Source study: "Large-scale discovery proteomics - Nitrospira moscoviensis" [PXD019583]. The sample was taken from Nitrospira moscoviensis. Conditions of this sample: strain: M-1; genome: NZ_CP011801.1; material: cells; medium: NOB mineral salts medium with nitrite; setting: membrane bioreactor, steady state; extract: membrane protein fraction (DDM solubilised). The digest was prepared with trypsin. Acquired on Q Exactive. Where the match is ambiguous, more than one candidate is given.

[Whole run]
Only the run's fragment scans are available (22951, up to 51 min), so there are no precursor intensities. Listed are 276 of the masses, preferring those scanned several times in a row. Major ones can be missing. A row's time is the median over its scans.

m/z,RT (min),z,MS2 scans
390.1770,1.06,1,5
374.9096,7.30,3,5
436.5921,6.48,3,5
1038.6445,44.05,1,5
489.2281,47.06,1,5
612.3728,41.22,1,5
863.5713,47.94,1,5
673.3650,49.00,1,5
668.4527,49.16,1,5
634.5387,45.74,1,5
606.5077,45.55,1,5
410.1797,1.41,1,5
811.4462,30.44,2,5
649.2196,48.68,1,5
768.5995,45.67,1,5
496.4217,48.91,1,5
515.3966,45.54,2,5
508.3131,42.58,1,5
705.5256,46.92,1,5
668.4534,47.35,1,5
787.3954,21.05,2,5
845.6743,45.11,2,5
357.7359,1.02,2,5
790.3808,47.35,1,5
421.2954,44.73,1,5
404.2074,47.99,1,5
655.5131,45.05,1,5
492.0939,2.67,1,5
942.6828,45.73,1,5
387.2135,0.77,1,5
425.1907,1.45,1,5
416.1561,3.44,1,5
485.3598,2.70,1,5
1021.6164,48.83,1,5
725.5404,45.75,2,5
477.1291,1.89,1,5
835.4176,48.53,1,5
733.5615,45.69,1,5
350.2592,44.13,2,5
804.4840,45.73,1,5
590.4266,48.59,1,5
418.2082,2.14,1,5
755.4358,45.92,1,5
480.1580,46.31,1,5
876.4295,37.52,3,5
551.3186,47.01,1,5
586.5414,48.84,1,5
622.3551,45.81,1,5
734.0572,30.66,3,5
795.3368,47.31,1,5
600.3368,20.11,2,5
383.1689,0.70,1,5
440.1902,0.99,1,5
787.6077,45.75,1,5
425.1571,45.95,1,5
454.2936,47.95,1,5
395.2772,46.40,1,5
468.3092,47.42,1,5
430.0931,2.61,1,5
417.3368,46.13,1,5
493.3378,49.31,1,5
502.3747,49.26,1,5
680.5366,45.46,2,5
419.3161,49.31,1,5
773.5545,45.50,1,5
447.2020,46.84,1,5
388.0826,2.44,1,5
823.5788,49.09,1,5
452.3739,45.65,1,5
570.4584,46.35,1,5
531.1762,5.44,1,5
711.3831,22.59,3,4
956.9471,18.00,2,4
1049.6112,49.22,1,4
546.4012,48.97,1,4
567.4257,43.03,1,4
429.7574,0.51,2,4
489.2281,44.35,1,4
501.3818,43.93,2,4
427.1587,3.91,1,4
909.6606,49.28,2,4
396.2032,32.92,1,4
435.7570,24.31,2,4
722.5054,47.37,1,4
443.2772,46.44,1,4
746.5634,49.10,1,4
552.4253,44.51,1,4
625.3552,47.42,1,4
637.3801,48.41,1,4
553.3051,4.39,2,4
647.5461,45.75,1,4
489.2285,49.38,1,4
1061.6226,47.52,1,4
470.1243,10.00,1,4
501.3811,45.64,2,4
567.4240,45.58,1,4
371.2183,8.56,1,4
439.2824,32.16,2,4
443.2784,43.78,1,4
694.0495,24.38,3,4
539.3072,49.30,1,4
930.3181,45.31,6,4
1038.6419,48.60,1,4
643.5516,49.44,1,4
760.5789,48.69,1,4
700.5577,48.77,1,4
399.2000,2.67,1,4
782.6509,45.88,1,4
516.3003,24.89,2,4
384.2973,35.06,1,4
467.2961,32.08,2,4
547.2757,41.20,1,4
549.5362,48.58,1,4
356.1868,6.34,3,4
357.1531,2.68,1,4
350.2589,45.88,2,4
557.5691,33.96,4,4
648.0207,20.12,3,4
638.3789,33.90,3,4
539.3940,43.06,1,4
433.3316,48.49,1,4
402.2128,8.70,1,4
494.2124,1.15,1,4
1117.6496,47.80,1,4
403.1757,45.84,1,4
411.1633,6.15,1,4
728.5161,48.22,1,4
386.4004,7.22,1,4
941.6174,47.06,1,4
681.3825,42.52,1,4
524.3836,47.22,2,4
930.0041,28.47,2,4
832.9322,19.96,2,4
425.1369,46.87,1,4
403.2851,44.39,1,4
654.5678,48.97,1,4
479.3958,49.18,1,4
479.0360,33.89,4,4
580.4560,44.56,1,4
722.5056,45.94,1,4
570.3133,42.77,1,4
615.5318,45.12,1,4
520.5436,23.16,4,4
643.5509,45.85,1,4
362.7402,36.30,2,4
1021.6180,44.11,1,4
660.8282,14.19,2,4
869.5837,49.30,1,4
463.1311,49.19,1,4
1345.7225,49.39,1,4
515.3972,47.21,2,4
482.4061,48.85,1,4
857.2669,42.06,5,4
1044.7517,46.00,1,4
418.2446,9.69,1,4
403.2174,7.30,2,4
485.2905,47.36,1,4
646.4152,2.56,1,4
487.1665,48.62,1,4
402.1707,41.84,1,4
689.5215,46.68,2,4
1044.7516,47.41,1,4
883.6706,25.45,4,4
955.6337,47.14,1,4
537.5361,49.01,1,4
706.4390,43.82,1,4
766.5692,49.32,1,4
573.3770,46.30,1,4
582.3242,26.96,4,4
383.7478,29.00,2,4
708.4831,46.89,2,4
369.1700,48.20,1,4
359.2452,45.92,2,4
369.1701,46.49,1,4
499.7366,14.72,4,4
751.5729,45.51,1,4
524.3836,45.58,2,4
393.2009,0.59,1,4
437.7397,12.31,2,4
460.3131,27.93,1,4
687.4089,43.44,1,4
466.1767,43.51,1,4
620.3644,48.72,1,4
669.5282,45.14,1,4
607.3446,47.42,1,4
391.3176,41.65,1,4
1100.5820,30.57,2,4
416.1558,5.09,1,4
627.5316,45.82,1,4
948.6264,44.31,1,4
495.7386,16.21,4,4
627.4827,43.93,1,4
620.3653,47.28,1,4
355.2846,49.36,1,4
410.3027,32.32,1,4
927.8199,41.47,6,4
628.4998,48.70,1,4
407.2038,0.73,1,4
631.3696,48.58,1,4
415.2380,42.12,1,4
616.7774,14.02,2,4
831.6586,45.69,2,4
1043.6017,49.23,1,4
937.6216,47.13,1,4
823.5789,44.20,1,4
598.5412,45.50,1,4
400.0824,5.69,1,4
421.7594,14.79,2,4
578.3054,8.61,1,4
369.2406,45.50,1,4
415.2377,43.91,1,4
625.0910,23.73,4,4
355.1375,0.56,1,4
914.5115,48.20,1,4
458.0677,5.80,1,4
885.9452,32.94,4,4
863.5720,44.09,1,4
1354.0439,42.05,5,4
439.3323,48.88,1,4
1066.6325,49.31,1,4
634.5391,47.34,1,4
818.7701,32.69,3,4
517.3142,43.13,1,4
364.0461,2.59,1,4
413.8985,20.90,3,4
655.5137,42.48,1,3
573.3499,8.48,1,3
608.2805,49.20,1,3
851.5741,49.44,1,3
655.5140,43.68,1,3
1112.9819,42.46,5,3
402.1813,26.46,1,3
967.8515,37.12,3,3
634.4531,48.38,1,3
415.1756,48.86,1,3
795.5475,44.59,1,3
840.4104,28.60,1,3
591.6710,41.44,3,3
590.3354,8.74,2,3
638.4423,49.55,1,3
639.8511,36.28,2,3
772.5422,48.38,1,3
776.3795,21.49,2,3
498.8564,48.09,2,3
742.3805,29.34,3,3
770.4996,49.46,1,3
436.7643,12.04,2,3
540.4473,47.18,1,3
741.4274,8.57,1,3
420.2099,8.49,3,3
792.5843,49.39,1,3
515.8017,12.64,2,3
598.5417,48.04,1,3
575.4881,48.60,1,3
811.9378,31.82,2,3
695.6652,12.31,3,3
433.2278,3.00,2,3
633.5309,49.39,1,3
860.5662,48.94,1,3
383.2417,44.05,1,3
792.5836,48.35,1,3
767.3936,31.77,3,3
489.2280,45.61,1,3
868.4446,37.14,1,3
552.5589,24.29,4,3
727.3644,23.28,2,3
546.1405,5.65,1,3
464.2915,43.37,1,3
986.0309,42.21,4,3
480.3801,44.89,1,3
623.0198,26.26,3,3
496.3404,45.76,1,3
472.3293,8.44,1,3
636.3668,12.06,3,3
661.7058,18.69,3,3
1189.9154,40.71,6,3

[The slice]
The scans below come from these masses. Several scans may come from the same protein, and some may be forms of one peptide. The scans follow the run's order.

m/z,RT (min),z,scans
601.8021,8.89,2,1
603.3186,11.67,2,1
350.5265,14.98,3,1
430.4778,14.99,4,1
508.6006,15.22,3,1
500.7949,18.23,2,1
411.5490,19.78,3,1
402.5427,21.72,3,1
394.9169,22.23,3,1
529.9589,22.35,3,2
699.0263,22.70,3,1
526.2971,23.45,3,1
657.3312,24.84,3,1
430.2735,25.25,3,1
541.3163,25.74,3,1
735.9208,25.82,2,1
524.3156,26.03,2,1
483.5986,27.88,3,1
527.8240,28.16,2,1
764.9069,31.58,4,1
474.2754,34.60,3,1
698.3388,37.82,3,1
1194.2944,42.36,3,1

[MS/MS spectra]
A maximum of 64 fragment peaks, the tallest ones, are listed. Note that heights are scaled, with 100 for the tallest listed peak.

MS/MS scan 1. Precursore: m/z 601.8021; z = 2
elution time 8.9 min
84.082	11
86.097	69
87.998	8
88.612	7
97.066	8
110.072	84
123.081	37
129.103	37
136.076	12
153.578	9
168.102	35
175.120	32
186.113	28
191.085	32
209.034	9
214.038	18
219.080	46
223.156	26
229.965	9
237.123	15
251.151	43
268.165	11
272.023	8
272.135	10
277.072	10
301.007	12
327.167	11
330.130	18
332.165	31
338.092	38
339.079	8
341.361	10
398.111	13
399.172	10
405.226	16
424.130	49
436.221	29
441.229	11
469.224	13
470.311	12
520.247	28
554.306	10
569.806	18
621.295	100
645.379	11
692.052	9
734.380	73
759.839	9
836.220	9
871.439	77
Top hit: M(ox)AIHLTSGSNR - 99%
Source protein: HTH cro/C1-type domain-containing protein (NITMOv2_1377, A0A0K2GAA3)
Peak assignments:
m/z 86.097: imm L/I
m/z 110.072: imm H
m/z 175.120: y1
m/z 191.085: a2
m/z 219.080: b2
m/z 223.156: int. IH-CO
m/z 251.151: int. IH
m/z 268.165: b3-CH4SO
m/z 272.135: y2-NH3
m/z 332.165: b3
m/z 405.226: b4-CH4SO
m/z 436.221: y8++
m/z 441.229: a4
m/z 469.224: b4
m/z 520.247: y5
m/z 569.806: precursor-CH4SO++
m/z 621.295: y6
m/z 734.380: y7
m/z 871.439: y8

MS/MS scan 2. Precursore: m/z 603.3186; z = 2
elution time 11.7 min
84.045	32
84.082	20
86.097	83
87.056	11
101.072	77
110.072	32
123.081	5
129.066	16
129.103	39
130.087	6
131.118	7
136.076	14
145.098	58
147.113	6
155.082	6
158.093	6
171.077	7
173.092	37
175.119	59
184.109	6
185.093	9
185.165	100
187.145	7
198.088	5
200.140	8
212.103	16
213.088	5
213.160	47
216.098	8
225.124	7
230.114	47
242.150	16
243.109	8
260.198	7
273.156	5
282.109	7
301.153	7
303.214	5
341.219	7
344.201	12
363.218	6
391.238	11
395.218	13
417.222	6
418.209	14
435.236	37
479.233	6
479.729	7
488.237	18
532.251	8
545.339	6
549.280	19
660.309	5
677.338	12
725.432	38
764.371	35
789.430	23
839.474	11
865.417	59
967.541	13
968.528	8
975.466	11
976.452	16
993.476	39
Top hit: VLQEREFER - 90%
Source protein: Acetoacetate metabolism regulatory protein AtoC (atoC, A0A0K2GCK2)
Peak assignments:
m/z 84.045: imm E-H2O
m/z 86.097: imm L/I
m/z 101.072: imm Q
m/z 158.093: y1-NH3
m/z 175.119: y1
m/z 185.165: a2
m/z 213.160: b2
m/z 341.219: b3
m/z 488.237: y7-H2O++
m/z 865.417: y6
m/z 975.466: y7-H2O
m/z 976.452: y7-NH3
m/z 993.476: y7

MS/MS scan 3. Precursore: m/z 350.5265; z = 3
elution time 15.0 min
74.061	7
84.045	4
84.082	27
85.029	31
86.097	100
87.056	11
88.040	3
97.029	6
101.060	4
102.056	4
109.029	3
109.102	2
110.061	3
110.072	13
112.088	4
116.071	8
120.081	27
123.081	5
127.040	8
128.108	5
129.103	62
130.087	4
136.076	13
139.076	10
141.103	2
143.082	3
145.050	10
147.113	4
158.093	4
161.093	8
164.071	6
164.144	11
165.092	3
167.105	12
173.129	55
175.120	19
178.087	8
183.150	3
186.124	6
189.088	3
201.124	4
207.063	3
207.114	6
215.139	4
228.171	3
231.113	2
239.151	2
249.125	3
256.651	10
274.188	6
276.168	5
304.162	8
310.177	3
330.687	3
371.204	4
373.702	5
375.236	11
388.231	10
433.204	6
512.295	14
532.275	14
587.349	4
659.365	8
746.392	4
Top hit: LEFKVEER - 99%
Source protein: Putative dihem cytochrome c (NITMOv2_0741, A0A0K2G990)
Peak assignments:
m/z 84.045: imm E-H2O
m/z 84.082: imm K-NH3
m/z 86.097: imm L/I
m/z 102.056: imm E
m/z 112.088: imm R-NH3
m/z 120.081: imm F
m/z 158.093: y1-NH3
m/z 175.120: y1
m/z 215.139: a2
m/z 304.162: y2
m/z 330.687: y5++
m/z 373.702: b6++
m/z 375.236: int. FKV
m/z 433.204: y3
m/z 532.275: y4

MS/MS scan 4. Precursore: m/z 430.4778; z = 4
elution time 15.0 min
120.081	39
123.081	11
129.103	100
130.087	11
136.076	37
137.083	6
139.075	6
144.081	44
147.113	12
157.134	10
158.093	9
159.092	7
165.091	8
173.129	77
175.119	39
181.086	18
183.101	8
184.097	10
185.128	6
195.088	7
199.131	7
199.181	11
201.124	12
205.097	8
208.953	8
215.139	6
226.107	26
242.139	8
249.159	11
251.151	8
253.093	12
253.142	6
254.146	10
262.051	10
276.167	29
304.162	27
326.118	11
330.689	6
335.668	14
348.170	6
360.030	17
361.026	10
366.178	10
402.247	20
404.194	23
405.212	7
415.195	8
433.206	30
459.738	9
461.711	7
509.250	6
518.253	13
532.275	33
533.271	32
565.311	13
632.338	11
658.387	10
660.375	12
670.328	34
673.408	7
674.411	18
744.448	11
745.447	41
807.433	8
Compared with scan 3, the neutral mass is about 669.32 Da heavier. Shared peaks include scan 3's y1, y2, y3, y4 and y5++.
Top hit: SLHGM(ox)KLEFKVEER - 99%
Source protein: Putative dihem cytochrome c (NITMOv2_0741, A0A0K2G990)
Peak assignments:
m/z 120.081: imm F
m/z 158.093: y1-NH3
m/z 173.129: a2
m/z 175.119: y1
m/z 201.124: b2
m/z 304.162: y2
m/z 330.689: y5++
m/z 335.668: b6++
m/z 405.212: int. EFK
m/z 415.195: y3-H2O
m/z 433.206: y3
m/z 459.738: y7-H2O++
m/z 532.275: y4
m/z 660.375: y5
m/z 670.328: b6
m/z 807.433: y6

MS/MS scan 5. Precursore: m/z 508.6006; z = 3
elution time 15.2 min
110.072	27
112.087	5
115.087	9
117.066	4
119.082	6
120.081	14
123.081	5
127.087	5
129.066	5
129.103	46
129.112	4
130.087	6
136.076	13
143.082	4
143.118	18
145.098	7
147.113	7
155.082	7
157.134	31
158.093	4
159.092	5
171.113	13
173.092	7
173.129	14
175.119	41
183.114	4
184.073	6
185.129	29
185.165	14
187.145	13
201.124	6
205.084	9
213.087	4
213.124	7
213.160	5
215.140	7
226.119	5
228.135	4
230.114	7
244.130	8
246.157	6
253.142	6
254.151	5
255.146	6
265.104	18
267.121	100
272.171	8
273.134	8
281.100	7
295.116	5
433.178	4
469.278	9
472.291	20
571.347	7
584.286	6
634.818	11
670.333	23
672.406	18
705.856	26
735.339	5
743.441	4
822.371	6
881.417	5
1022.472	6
Top hit: IAATQSLSEEYRR - 90%
Source protein: ANTAR domain-containing protein (NITMOv2_1249, A0A0K2GAP7)
Peak assignments:
m/z 112.087: imm R-NH3
m/z 129.112: imm R
m/z 136.076: imm Y
m/z 157.134: a2
m/z 158.093: y1-NH3
m/z 175.119: y1
m/z 185.129: b2
m/z 226.119: int. AAT-H2O
m/z 244.130: int. AAT
m/z 584.286: y9++
m/z 634.818: y10++
m/z 670.333: y11++
m/z 705.856: y12++
m/z 735.339: y5-NH3
m/z 822.371: y6-NH3

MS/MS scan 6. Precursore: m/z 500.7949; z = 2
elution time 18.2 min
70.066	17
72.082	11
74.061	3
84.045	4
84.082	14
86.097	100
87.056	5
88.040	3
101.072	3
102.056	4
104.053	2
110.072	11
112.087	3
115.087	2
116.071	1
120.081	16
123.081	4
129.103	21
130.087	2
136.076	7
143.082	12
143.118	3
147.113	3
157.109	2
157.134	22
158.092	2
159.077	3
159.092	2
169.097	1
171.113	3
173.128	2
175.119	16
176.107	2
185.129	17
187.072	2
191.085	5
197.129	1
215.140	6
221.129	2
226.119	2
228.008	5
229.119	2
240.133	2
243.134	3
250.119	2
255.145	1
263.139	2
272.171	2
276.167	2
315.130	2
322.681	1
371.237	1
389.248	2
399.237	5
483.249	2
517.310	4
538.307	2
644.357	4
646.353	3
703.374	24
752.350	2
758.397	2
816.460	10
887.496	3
Top hit: LAIGEQLTR - 99%
Source protein: HTH cro/C1-type domain-containing protein (NITMOv2_1377, A0A0K2GAA3)
Peak assignments:
m/z 74.061: imm T
m/z 84.045: imm E-H2O
m/z 86.097: imm L/I
m/z 101.072: imm Q
m/z 102.056: imm E
m/z 112.087: imm R-NH3
m/z 143.118: int. IG-CO
m/z 157.109: y1-H2O
m/z 157.134: a2
m/z 158.092: y1-NH3
m/z 159.077: int. GE-CO
m/z 171.113: int. IG
m/z 175.119: y1
m/z 185.129: b2
m/z 187.072: int. GE
m/z 197.129: int. LT-H2O
m/z 215.140: int. LT
m/z 276.167: y2
m/z 315.130: int. GEQ
m/z 371.237: y3-H2O
m/z 389.248: y3
m/z 517.310: y4
m/z 646.353: y5
m/z 703.374: y6
m/z 816.460: y7
m/z 887.496: y8

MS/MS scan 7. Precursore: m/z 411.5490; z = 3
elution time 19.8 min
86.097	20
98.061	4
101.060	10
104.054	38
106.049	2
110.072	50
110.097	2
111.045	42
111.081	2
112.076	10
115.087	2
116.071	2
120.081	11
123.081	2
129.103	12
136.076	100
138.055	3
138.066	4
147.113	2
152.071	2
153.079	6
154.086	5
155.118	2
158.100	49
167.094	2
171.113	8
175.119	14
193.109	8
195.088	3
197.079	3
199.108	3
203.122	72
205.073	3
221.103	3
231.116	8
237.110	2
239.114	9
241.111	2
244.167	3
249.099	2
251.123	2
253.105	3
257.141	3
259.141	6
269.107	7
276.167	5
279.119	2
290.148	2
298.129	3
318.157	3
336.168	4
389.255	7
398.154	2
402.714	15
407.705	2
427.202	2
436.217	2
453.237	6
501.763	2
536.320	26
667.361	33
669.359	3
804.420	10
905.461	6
Top hit: MVPTHMFLTR - 99%
Source protein: Pyruvoyl-dependent arginine decarboxylase AaxB (pdaD, A0A0K2GIA2)
Peak assignments:
m/z 86.097: imm L/I
m/z 104.054: imm M
m/z 110.072: imm H
m/z 120.081: imm F
m/z 171.113: int. PT-CO
m/z 175.119: y1
m/z 199.108: int. PT
m/z 203.122: a2
m/z 221.103: int. TH-H2O
m/z 231.116: b2
m/z 239.114: int. TH
m/z 241.111: int. HM-CO
m/z 251.123: int. MF-CO
m/z 259.141: y2-NH3
m/z 269.107: int. HM
m/z 276.167: y2
m/z 279.119: int. MF
m/z 318.157: int. PTH-H2O
m/z 336.168: int. PTH
m/z 389.255: y3
m/z 402.714: y6++
m/z 453.237: y7++
m/z 501.763: y8++
m/z 536.320: y4
m/z 667.361: y5
m/z 804.420: y6
m/z 905.461: y7

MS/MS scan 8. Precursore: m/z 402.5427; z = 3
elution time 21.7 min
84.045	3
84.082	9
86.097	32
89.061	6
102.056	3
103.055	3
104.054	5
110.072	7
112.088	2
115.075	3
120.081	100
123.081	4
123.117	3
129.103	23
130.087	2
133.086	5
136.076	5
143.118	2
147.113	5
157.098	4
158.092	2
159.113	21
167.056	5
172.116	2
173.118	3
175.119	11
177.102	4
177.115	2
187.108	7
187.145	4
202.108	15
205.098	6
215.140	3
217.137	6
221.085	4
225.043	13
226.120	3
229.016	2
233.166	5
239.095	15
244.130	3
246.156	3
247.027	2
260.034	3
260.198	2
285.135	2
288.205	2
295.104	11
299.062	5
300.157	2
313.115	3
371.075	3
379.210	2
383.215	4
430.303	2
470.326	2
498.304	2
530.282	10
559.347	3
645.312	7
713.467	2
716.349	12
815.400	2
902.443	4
Top hit: FGVSVADFHAR - 99%
Source protein: Malto-oligosyltrehalose synthase (NITMOv2_3876, A0A0K2GH20)
Peak assignments:
m/z 110.072: imm H
m/z 112.088: imm R-NH3
m/z 120.081: imm F
m/z 158.092: y1-NH3
m/z 175.119: y1
m/z 177.102: a2
m/z 205.098: b2
m/z 226.120: int. GVS-H2O
m/z 244.130: int. GVS
m/z 246.156: y2
m/z 383.215: y3
m/z 530.282: y4
m/z 645.312: y5
m/z 716.349: y6
m/z 902.443: y8

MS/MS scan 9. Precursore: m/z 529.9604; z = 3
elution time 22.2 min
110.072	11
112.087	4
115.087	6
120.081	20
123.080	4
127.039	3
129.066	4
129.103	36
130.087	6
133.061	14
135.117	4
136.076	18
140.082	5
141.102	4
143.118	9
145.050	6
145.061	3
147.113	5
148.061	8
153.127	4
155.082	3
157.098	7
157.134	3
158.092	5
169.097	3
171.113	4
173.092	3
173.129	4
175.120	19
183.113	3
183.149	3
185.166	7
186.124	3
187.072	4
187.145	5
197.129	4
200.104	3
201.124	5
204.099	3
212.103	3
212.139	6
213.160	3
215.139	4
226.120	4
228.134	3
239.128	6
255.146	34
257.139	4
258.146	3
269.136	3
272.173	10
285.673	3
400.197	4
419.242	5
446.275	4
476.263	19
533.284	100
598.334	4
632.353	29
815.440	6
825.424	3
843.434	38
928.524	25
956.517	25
Top hit: AGDRVVTSGLVGGFPR - 99%
Source protein: Cell shape-determining protein MreC (NITMOv2_0869, A0A0K2G8W5)
Peak assignments:
m/z 112.087: imm R-NH3
m/z 120.081: imm F
m/z 129.066: b2
m/z 129.103: int. VG-CO
m/z 143.118: int. GL-CO
m/z 145.061: int. SG
m/z 157.098: int. VG
m/z 158.092: y1-NH3
m/z 171.113: int. GL
m/z 173.129: int. VT-CO
m/z 175.120: y1
m/z 183.113: int. VT-H2O
m/z 185.166: int. LV-CO
m/z 201.124: int. VT
m/z 213.160: int. LV
m/z 255.146: y2-NH3
m/z 258.146: int. SGL
m/z 272.173: y2
m/z 400.197: b4
m/z 419.242: y3
m/z 476.263: y4
m/z 533.284: y5
m/z 598.334: b6
m/z 632.353: y6
m/z 815.440: a9
m/z 825.424: b9-H2O
m/z 843.434: b9
m/z 928.524: a10
m/z 956.517: b10

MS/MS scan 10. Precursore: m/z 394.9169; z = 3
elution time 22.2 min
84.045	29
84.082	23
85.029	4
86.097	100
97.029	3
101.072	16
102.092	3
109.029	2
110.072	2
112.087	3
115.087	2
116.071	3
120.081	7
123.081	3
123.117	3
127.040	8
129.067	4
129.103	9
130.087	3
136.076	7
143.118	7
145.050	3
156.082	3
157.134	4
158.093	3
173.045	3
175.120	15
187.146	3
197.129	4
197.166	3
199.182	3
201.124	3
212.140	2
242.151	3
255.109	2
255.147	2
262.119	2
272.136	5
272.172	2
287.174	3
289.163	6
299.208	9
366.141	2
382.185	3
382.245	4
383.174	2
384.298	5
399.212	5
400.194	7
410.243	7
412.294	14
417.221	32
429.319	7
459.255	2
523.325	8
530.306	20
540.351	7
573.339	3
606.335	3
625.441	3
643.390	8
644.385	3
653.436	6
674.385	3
Top hit: KGLIQLLQNR - 99%
Source protein: ADP/GDP-polyphosphate phosphotransferase (NITMOv2_3951, A0A0K2GHC4)
Peak assignments:
m/z 84.045: imm Q-NH3
m/z 84.082: imm K-NH3
m/z 86.097: imm L/I
m/z 101.072: imm Q
m/z 112.087: imm R-NH3
m/z 158.093: y1-NH3
m/z 175.120: y1
m/z 242.151: int. IQ
m/z 272.136: y2-NH3
m/z 289.163: y2
m/z 299.208: b3
m/z 384.298: a4
m/z 399.212: y3-H2O
m/z 400.194: y3-NH3
m/z 412.294: b4
m/z 417.221: y3
m/z 523.325: b5-NH3
m/z 530.306: y4
m/z 540.351: b5
m/z 625.441: a6
m/z 643.390: y5
m/z 653.436: b6

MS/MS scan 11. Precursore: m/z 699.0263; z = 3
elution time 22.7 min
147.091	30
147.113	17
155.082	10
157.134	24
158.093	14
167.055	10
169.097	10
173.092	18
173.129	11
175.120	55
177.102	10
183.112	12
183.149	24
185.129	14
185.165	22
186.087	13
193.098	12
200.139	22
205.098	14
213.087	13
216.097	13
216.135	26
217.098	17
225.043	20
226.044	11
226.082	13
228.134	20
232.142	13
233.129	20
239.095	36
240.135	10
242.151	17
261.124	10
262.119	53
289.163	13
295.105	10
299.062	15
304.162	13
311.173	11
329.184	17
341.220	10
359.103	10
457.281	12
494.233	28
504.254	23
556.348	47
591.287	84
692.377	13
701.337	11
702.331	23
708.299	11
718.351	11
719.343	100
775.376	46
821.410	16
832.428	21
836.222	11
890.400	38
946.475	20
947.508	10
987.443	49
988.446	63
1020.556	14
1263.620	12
Top hit: AGLSKVPYGFENIQSSQNR - 99%
Source protein: Secreted protein (NITMOv2_4759, A0A0K2GJJ5)
Peak assignments:
m/z 158.093: y1-NH3
m/z 175.120: y1
m/z 242.151: b3
m/z 289.163: y2
m/z 311.173: b4-H2O
m/z 329.184: b4
m/z 457.281: b5
m/z 504.254: y4
m/z 556.348: b6
m/z 591.287: y5
m/z 701.337: y6-H2O
m/z 708.299: int. PYGFEN
m/z 719.343: y6
m/z 832.428: y7
m/z 946.475: y8
m/z 1020.556: b10

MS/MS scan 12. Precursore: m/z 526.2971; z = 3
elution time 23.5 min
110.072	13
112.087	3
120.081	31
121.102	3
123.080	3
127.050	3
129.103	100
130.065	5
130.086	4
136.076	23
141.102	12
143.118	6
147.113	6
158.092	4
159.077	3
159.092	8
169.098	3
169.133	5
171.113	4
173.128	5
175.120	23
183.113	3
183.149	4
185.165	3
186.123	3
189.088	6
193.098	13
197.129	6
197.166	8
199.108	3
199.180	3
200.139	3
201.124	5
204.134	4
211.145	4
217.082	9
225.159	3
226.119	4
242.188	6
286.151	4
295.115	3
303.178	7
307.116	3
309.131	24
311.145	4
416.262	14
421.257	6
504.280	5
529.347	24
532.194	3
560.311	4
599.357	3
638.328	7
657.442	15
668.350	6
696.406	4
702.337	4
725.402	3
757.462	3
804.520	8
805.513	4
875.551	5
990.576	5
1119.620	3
Top hit: KLSEEDAFKLIQR - 99%
Source protein: ANTAR domain-containing protein (NITMOv2_1249, A0A0K2GAP7)
Peak assignments:
m/z 112.087: imm R-NH3
m/z 120.081: imm F
m/z 158.092: y1-NH3
m/z 175.120: y1
m/z 225.159: b2-NH3
m/z 242.188: b2
m/z 286.151: y2-NH3
m/z 303.178: y2
m/z 416.262: y3
m/z 529.347: y4
m/z 560.311: y9++
m/z 657.442: y5
m/z 668.350: y11++
m/z 702.337: b6
m/z 804.520: y6
m/z 875.551: y7
m/z 990.576: y8
m/z 1119.620: y9

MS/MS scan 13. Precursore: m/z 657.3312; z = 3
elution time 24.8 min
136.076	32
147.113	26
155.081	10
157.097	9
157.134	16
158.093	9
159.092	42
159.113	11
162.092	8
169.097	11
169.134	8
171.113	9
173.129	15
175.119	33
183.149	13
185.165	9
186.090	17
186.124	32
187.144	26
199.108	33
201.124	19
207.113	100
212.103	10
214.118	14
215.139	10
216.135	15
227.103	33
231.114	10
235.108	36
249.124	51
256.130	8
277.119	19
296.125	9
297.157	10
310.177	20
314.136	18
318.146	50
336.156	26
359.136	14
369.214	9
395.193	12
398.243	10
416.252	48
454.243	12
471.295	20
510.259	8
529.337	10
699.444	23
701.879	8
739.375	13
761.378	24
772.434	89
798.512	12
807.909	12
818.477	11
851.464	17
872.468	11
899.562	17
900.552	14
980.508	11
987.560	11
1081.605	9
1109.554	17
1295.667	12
Top hit: SFTLPESVEEGGVKAEYK - 99%
Source protein: Heat shock protein, Hsp20 family (NITMOv2_2089, A0A0K2GC20)
Peak assignments:
m/z 136.076: imm Y
m/z 147.113: y1
m/z 207.113: a2
m/z 214.118: int. GGV
m/z 235.108: b2
m/z 296.125: int. PES-H2O
m/z 310.177: y2
m/z 314.136: int. PES
m/z 318.146: b3-H2O
m/z 336.156: b3
m/z 369.214: y6++
m/z 510.259: y4
m/z 761.378: y14++
m/z 851.464: y8
m/z 980.508: y9
m/z 1109.554: y10

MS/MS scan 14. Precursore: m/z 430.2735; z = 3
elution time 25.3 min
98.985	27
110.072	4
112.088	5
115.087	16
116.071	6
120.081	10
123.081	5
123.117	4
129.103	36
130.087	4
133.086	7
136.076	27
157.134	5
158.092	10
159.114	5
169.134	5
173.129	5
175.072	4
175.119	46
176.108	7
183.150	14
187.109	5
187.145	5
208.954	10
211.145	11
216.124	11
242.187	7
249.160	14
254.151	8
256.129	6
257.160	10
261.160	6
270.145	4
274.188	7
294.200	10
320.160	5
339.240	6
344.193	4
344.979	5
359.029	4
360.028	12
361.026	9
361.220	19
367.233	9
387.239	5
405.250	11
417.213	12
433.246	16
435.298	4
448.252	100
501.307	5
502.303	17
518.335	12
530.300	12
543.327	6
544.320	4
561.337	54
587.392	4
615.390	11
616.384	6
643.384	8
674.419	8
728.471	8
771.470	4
Top hit: LKYIPLLSSVR - 98%
Source protein: Cell shape-determining protein MreC (NITMOv2_0869, A0A0K2G8W5)
Peak assignments:
m/z 112.088: imm R-NH3
m/z 136.076: imm Y
m/z 158.092: y1-NH3
m/z 159.114: int. SV-CO
m/z 175.072: int. SS
m/z 175.119: y1
m/z 183.150: int. IP-CO
m/z 187.109: int. SV
m/z 211.145: int. IP
m/z 242.187: b2
m/z 257.160: y2-NH3
m/z 274.188: y2
m/z 344.193: y3-NH3
m/z 361.220: y3
m/z 387.239: b3-H2O
m/z 405.250: b3
m/z 448.252: y4
m/z 501.307: b4-NH3
m/z 502.303: int. KYIP
m/z 518.335: b4
m/z 543.327: y5-H2O
m/z 561.337: y5
m/z 587.392: a5
m/z 615.390: b5
m/z 674.419: y6
m/z 728.471: b6
m/z 771.470: y7

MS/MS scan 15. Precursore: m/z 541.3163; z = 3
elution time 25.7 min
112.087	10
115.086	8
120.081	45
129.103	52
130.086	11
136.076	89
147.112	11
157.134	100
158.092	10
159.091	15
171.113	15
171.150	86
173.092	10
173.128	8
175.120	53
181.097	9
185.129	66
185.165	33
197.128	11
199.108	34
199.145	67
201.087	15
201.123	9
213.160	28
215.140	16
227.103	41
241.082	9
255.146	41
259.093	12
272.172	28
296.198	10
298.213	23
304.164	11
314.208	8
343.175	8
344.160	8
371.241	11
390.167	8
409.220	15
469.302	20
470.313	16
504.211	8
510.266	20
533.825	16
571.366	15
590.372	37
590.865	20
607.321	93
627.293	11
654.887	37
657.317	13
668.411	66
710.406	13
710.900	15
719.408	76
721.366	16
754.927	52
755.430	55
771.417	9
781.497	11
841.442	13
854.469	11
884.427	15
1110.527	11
Top hit: LAEELERIPTVVPR - 99%
Source protein: ADP/GDP-polyphosphate phosphotransferase (NITMOv2_3951, A0A0K2GHC4)
Peak assignments:
m/z 112.087: imm R-NH3
m/z 157.134: a2
m/z 158.092: y1-NH3
m/z 171.113: int. PT-CO
m/z 173.092: int. AE-CO
m/z 173.128: int. TV-CO
m/z 175.120: y1
m/z 181.097: int. PT-H2O
m/z 185.129: b2
m/z 197.128: int. VP
m/z 199.108: int. PT
m/z 201.087: int. AE
m/z 201.123: int. TV
m/z 241.082: int. EE-H2O
m/z 255.146: y2-NH3
m/z 259.093: int. EE
m/z 272.172: y2
m/z 296.198: int. VVP
m/z 371.241: y3
m/z 469.302: y8++
m/z 470.313: y4
m/z 533.825: y9++
m/z 590.372: y10++
m/z 654.887: y11++
m/z 668.411: y6
m/z 710.406: y12-H2O++
m/z 710.900: y12-NH3++
m/z 719.408: y12++
m/z 754.927: y13++
m/z 755.430: y13++ isotope
m/z 781.497: y7
m/z 841.442: b7
Likely also present: VVVITPEYNPTAYR/3 at m/z 541.29, with b2 199.145, b3 298.213, y3 409.220, y4 510.266, y5 607.321, y6 721.366, y7 884.427, y9 1110.527

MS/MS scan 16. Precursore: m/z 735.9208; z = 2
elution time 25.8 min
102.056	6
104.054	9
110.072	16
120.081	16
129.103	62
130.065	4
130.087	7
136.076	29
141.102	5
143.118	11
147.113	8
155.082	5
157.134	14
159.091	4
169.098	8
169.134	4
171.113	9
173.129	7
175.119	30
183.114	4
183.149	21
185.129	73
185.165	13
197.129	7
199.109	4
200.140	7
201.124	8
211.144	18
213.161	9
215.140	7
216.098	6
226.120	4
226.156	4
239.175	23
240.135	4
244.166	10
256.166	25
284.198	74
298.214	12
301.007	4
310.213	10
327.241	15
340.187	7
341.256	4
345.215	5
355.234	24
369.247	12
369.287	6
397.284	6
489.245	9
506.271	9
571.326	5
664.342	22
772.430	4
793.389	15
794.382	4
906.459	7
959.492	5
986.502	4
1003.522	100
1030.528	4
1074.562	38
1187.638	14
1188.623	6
Top hit: LAVIAPIEGTPAYR - 99%
Source protein: Carboxy-terminal-processing protease (ctpA, A0A0K2GG72)
Peak assignments:
m/z 102.056: imm E
m/z 136.076: imm Y
m/z 141.102: int. AP-CO
m/z 143.118: int. AV-CO
m/z 157.134: a2
m/z 169.098: int. AP
m/z 171.113: int. AV
m/z 175.119: y1
m/z 183.149: int. PI-CO
m/z 185.129: b2
m/z 185.165: int. VI-CO
m/z 199.109: int. TP
m/z 211.144: int. PI
m/z 213.161: int. VI
m/z 284.198: b3
m/z 340.187: int. PIE
m/z 355.234: int. AVIA
m/z 369.287: a4
m/z 397.284: b4
m/z 489.245: y4-NH3
m/z 506.271: y4
m/z 664.342: y6
m/z 793.389: y7
m/z 986.502: y9-NH3
m/z 1003.522: y9
m/z 1074.562: y10
m/z 1187.638: y11

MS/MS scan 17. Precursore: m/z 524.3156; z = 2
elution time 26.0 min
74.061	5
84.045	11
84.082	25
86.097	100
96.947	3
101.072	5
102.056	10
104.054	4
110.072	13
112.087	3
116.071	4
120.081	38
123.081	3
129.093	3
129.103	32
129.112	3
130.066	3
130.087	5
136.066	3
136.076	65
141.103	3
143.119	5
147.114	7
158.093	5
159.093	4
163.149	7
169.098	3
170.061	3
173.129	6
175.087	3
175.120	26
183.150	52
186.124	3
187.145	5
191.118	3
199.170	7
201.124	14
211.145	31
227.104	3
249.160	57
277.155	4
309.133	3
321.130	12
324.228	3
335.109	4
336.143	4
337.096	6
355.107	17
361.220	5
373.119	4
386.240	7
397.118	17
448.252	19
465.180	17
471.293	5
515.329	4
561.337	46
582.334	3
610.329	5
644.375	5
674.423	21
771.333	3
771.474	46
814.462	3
Relative to scan 14, the neutral mass is about 241.18 Da lighter. The peaks in common include that scan's y1, y3, y4, y5, y6 and y7. Moved by the same mass: scan 14's b4 to 277.155 (b2 here).
Top hit: YIPLLSSVR - 99%
Source protein: Cell shape-determining protein MreC (NITMOv2_0869, A0A0K2G8W5)
Peak assignments:
m/z 86.097: imm L/I
m/z 112.087: imm R-NH3
m/z 129.112: imm R
m/z 136.076: imm Y
m/z 158.093: y1-NH3
m/z 173.129: int. LS-CO
m/z 175.120: y1
m/z 183.150: int. IP-CO
m/z 201.124: int. LS
m/z 211.145: int. IP
m/z 249.160: a2
m/z 277.155: b2
m/z 324.228: int. IPL
m/z 361.220: y3
m/z 386.240: y7++
m/z 448.252: y4
m/z 561.337: y5
m/z 674.423: y6
m/z 771.474: y7

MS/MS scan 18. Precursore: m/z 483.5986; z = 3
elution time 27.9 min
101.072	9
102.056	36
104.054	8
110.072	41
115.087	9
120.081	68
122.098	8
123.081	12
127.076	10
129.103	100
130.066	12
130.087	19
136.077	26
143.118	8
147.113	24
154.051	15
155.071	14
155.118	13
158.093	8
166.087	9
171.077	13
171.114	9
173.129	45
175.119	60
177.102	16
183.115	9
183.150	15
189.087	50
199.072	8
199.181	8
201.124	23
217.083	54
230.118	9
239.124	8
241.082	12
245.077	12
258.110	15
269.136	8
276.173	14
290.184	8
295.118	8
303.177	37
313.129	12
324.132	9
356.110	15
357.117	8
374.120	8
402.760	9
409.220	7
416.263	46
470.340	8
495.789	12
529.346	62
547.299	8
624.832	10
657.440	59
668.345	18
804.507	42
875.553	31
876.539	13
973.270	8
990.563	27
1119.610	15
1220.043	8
Relative to scan 12, this peptide measures about 128.10 Da lighter. The peaks in common include that scan's y3, y4, y5, y6, y7, y8, y9 and y11++.
Top hit: LSEEDAFKLIQR - 99%
Source protein: ANTAR domain-containing protein (NITMOv2_1249, A0A0K2GAP7)
Peak assignments:
m/z 101.072: imm Q
m/z 102.056: imm E
m/z 120.081: imm F
m/z 158.093: y1-NH3
m/z 173.129: a2
m/z 175.119: y1
m/z 183.115: b2-H2O
m/z 189.087: int. SE-CO
m/z 199.072: int. SE-H2O
m/z 201.124: b2
m/z 217.083: int. SE
m/z 245.077: int. ED
m/z 276.173: int. FK
m/z 303.177: y2
m/z 356.110: int. EED-H2O
m/z 374.120: int. EED
m/z 402.760: y6++
m/z 416.263: y3
m/z 495.789: y8++
m/z 529.346: y4
m/z 624.832: y10++
m/z 657.440: y5
m/z 668.345: y11++
m/z 804.507: y6
m/z 875.553: y7
m/z 990.563: y8
m/z 1119.610: y9

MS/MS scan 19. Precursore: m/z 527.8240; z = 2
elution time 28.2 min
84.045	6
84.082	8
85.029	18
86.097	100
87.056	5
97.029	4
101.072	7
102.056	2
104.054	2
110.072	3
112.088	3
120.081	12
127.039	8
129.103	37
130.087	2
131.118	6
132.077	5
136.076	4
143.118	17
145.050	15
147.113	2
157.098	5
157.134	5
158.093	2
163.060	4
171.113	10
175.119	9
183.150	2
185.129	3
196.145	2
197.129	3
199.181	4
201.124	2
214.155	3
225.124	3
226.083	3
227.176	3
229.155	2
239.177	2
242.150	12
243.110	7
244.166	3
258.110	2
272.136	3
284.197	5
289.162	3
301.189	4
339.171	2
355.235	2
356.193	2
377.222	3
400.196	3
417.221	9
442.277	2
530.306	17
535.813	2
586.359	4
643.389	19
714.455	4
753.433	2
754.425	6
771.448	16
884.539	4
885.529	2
Relative to scan 10, this peptide measures about 128.10 Da lighter. Recurring here: that scan's y1, y2, y3, y4 and y5. Shifted by that mass: that scan's b3 to 171.113 (b2 here), b4 to 284.197 (b3 here).
Top hit: GLIQLLQNR - 99%
Source protein: ADP/GDP-polyphosphate phosphotransferase (NITMOv2_3951, A0A0K2GHC4)
Peak assignments:
m/z 84.045: imm Q-NH3
m/z 86.097: imm L/I
m/z 87.056: imm N
m/z 101.072: imm Q
m/z 112.088: imm R-NH3
m/z 143.118: a2
m/z 158.093: y1-NH3
m/z 171.113: b2
m/z 175.119: y1
m/z 199.181: int. LI-CO
m/z 214.155: int. IQ-CO
m/z 227.176: int. LI
m/z 242.150: int. IQ
m/z 243.110: int. QN
m/z 272.136: y2-NH3
m/z 284.197: b3
m/z 289.162: y2
m/z 355.235: int. LIQ
m/z 356.193: int. LQN
m/z 400.196: y3-NH3
m/z 417.221: y3
m/z 530.306: y4
m/z 643.389: y5
m/z 754.425: y6-NH3
m/z 771.448: y6
m/z 884.539: y7

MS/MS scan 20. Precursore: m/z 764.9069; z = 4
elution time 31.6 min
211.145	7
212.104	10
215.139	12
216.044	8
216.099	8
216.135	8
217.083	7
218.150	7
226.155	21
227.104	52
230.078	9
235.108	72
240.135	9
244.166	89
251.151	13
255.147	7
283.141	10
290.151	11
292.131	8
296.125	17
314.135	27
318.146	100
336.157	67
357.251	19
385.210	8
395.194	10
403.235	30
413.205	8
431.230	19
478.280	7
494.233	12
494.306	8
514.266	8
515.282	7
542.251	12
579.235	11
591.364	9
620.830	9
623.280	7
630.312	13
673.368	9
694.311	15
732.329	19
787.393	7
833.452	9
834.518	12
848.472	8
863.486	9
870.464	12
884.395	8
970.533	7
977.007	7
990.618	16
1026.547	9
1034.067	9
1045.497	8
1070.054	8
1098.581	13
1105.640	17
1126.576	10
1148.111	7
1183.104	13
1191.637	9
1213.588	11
Top hit: SFTLPESVEEGGVKAEYKDGVLNLHLPK - 90%
Source protein: Heat shock protein, Hsp20 family (NITMOv2_2089, A0A0K2GC20)
Peak assignments:
m/z 211.145: int. LP
m/z 215.139: int. TL
m/z 217.083: int. ES
m/z 226.155: y2-H2O
m/z 227.104: int. PE
m/z 235.108: b2
m/z 244.166: y2
m/z 251.151: int. LH
m/z 296.125: int. PES-H2O
m/z 314.135: int. PES
m/z 318.146: b3-H2O
m/z 336.157: b3
m/z 357.251: y3
m/z 385.210: int. DGVL
m/z 413.205: int. PESV
m/z 431.230: b4-H2O
m/z 478.280: int. LNLH
m/z 494.306: y4
m/z 834.518: y7
m/z 990.618: y9
m/z 1034.067: y19++
m/z 1098.581: y20++
m/z 1105.640: y10
m/z 1148.111: y21++
m/z 1191.637: y22++

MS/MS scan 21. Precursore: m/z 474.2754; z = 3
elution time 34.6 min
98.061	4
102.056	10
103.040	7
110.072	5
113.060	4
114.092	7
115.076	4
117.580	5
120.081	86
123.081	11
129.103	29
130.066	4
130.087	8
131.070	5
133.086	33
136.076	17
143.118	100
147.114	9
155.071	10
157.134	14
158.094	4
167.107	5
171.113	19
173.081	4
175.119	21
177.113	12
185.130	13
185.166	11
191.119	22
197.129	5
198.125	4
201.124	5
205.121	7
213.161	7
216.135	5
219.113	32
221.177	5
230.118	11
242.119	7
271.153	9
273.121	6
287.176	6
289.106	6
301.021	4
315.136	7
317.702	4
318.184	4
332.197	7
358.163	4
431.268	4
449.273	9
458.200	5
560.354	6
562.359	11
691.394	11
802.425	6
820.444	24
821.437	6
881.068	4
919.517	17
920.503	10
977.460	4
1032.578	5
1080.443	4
Top hit: GIFAIVEELSSKK - 99%
Source protein: General secretion pathway protein C (NITMOv2_2104, A0A0K2GC34)
Peak assignments:
m/z 102.056: imm E
m/z 120.081: imm F
m/z 129.103: y1-H2O
m/z 130.087: y1-NH3
m/z 143.118: a2
m/z 147.114: y1
m/z 157.134: int. AI-CO
m/z 171.113: b2
m/z 185.130: int. AI
m/z 185.166: int. IV-CO
m/z 191.119: int. FA-CO
m/z 201.124: int. LS
m/z 213.161: int. IV
m/z 216.135: y4-H2O++
m/z 219.113: int. FA
m/z 318.184: b3
m/z 332.197: int. IFA
m/z 358.163: int. VEE
m/z 431.268: y4-H2O
m/z 449.273: y4
m/z 562.359: y5
m/z 691.394: y6
m/z 802.425: y7-H2O
m/z 820.444: y7
m/z 919.517: y8

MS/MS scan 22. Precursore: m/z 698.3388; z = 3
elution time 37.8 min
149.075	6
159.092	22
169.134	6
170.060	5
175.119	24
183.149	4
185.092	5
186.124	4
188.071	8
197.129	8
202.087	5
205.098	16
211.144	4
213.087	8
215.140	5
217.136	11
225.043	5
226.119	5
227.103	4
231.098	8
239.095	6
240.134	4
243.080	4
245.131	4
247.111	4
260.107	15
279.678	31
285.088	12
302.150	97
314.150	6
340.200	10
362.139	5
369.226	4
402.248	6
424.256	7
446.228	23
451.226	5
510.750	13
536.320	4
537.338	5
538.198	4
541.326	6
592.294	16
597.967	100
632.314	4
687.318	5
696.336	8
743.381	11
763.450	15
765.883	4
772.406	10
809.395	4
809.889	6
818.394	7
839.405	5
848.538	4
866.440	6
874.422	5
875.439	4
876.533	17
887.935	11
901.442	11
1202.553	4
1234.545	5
Top hit: WDPFRELEEMSDRLNR - 90%
Source protein: Heat shock protein, Hsp20 family (NITMOv2_2089, A0A0K2GC20)
Peak assignments:
m/z 159.092: imm W
m/z 175.119: y1
m/z 279.678: y4++
m/z 402.248: y3
m/z 446.228: y7++
m/z 510.750: y8++
m/z 541.326: y4-NH3
m/z 597.967: y14+++
m/z 696.336: y11++
m/z 743.381: y6-NH3
m/z 772.406: int. PFRELE
m/z 839.405: y13-NH3++
m/z 874.422: y7-NH3
m/z 887.935: y14-NH3++
m/z 1202.553: b9

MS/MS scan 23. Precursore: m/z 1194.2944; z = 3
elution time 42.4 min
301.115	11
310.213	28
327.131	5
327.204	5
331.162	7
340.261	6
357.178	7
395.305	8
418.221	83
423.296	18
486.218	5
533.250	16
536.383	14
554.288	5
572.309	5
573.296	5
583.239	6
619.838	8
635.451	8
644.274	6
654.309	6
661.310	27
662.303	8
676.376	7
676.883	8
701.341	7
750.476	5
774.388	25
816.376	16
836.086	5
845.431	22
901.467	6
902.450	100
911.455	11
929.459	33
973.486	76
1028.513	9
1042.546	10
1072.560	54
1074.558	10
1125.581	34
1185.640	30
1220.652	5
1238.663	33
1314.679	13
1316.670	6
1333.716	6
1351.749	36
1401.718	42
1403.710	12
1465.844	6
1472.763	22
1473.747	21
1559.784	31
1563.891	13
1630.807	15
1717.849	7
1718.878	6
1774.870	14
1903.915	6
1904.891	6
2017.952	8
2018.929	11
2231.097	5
Top hit: SKDQLEDLPVIILVNEGSASASEIVAGALQDWGR - 99%
Source protein: Carboxy-terminal-processing protease (ctpA, A0A0K2GG72)
Peak assignments:
m/z 301.115: int. NEG
m/z 310.213: int. LPV
m/z 327.204: int. LVN
m/z 331.162: b3
m/z 340.261: int. IIL
m/z 357.178: int. DQL
m/z 418.221: y3
m/z 423.296: int. LPVI
m/z 486.218: int. DQLE
m/z 533.250: y4
m/z 536.383: int. PVIIL
m/z 554.288: b5-H2O
m/z 572.309: b5
m/z 619.838: b11++
m/z 635.451: int. PVIILV
m/z 644.274: y5-NH3
m/z 661.310: y5
m/z 676.376: b12++
m/z 676.883: b12++ isotope
m/z 701.341: b6
m/z 774.388: y6
m/z 816.376: b7
m/z 845.431: y7
m/z 901.467: a8
m/z 902.450: y8
m/z 911.455: b8-H2O
m/z 929.459: b8
m/z 973.486: y9
m/z 1072.560: y10
m/z 1125.581: b10
m/z 1185.640: y11
m/z 1220.652: b11-H2O
m/z 1238.663: b11
m/z 1314.679: y12
m/z 1333.716: b12-H2O
m/z 1351.749: b12
m/z 1401.718: y13
m/z 1472.763: y14
m/z 1559.784: y15
m/z 1563.891: b14
m/z 1630.807: y16
m/z 1717.849: y17
m/z 1774.870: y18
m/z 1903.915: y19
m/z 2017.952: y20

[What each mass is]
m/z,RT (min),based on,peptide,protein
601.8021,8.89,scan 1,M(ox)AIHLTSGSNR,HTH cro/C1-type domain-containing protein (A0A0K2GAA3)
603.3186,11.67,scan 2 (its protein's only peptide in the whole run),VLQEREFER,atoC (rests on one peptide)
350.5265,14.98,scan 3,LEFKVEER,Putative dihem cytochrome c (A0A0K2G990)
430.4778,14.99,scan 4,SLHGM(ox)KLEFKVEER,Putative dihem cytochrome c (A0A0K2G990)
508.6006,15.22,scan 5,IAATQSLSEEYRR,ANTAR domain-containing protein (A0A0K2GAP7)
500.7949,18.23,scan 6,LAIGEQLTR,HTH cro/C1-type domain-containing protein (A0A0K2GAA3)
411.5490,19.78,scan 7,MVPTHMFLTR,pdaD
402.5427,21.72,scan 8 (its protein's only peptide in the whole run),FGVSVADFHAR,Malto-oligosyltrehalose synthase (A0A0K2GH20) (rests on one peptide)
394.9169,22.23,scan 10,KGLIQLLQNR,ADP/GDP-polyphosphate phosphotransferase (A0A0K2GHC4)
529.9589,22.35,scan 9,AGDRVVTSGLVGGFPR,Cell shape-determining protein MreC (A0A0K2G8W5)
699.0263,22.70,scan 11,AGLSKVPYGFENIQSSQNR,Secreted protein (A0A0K2GJJ5)
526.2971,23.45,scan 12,KLSEEDAFKLIQR,ANTAR domain-containing protein (A0A0K2GAP7)
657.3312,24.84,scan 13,SFTLPESVEEGGVKAEYK,"Heat shock protein, Hsp20 family (A0A0K2GC20)"
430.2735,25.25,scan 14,LKYIPLLSSVR,Cell shape-determining protein MreC (A0A0K2G8W5)
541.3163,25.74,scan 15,LAEELERIPTVVPR,ADP/GDP-polyphosphate phosphotransferase (A0A0K2GHC4)
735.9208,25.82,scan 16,LAVIAPIEGTPAYR,ctpA
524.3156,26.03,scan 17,YIPLLSSVR,Cell shape-determining protein MreC (A0A0K2G8W5)
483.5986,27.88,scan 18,LSEEDAFKLIQR,ANTAR domain-containing protein (A0A0K2GAP7)
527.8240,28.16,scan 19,GLIQLLQNR,ADP/GDP-polyphosphate phosphotransferase (A0A0K2GHC4)
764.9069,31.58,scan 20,SFTLPESVEEGGVKAEYKDGVLNLHLPK,"Heat shock protein, Hsp20 family (A0A0K2GC20)"
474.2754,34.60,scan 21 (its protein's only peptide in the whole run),GIFAIVEELSSKK,General secretion pathway protein C (A0A0K2GC34) (rests on one peptide)
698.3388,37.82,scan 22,WDPFRELEEMSDRLNR,"Heat shock protein, Hsp20 family (A0A0K2GC20)"
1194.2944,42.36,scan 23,SKDQLEDLPVIILVNEGSASASEIVAGALQDWGR,ctpA

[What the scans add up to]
- Scans 1 and 6: 2 peptides of HTH cro/C1-type domain-containing protein (NITMOv2_1377, A0A0K2GAA3). These scans cover residues 33-41 and 91-101 of its 105 residues.
- Scans 3 and 4: 2 peptides of Putative dihem cytochrome c (NITMOv2_0741, A0A0K2G990). These scans cover residues 132-145 of its 333 residues.
- Scans 5, 12 and 18: 3 peptides of ANTAR domain-containing protein (NITMOv2_1249, A0A0K2GAP7). These scans cover residues 241-253 and 377-389 of its 420 residues.
- Scans 9, 14 and 17: 3 peptides of Cell shape-determining protein MreC (NITMOv2_0869, A0A0K2G8W5). These scans cover residues 207-233 of its 292 residues.
- Scans 10, 15 and 19: 3 peptides of ADP/GDP-polyphosphate phosphotransferase (NITMOv2_3951, A0A0K2GHC4). These scans cover residues 25-38 and 70-79 of its 337 residues.
- Scans 13, 20 and 22: 3 peptides of Heat shock protein, Hsp20 family (NITMOv2_2089, A0A0K2GC20). These scans cover residues 6-21 and 107-134 of its 148 residues.
- Scans 16 and 23: 2 peptides of Carboxy-terminal-processing protease (ctpA, A0A0K2GG72). These scans cover residues 115-128 and 277-310 of its 442 residues.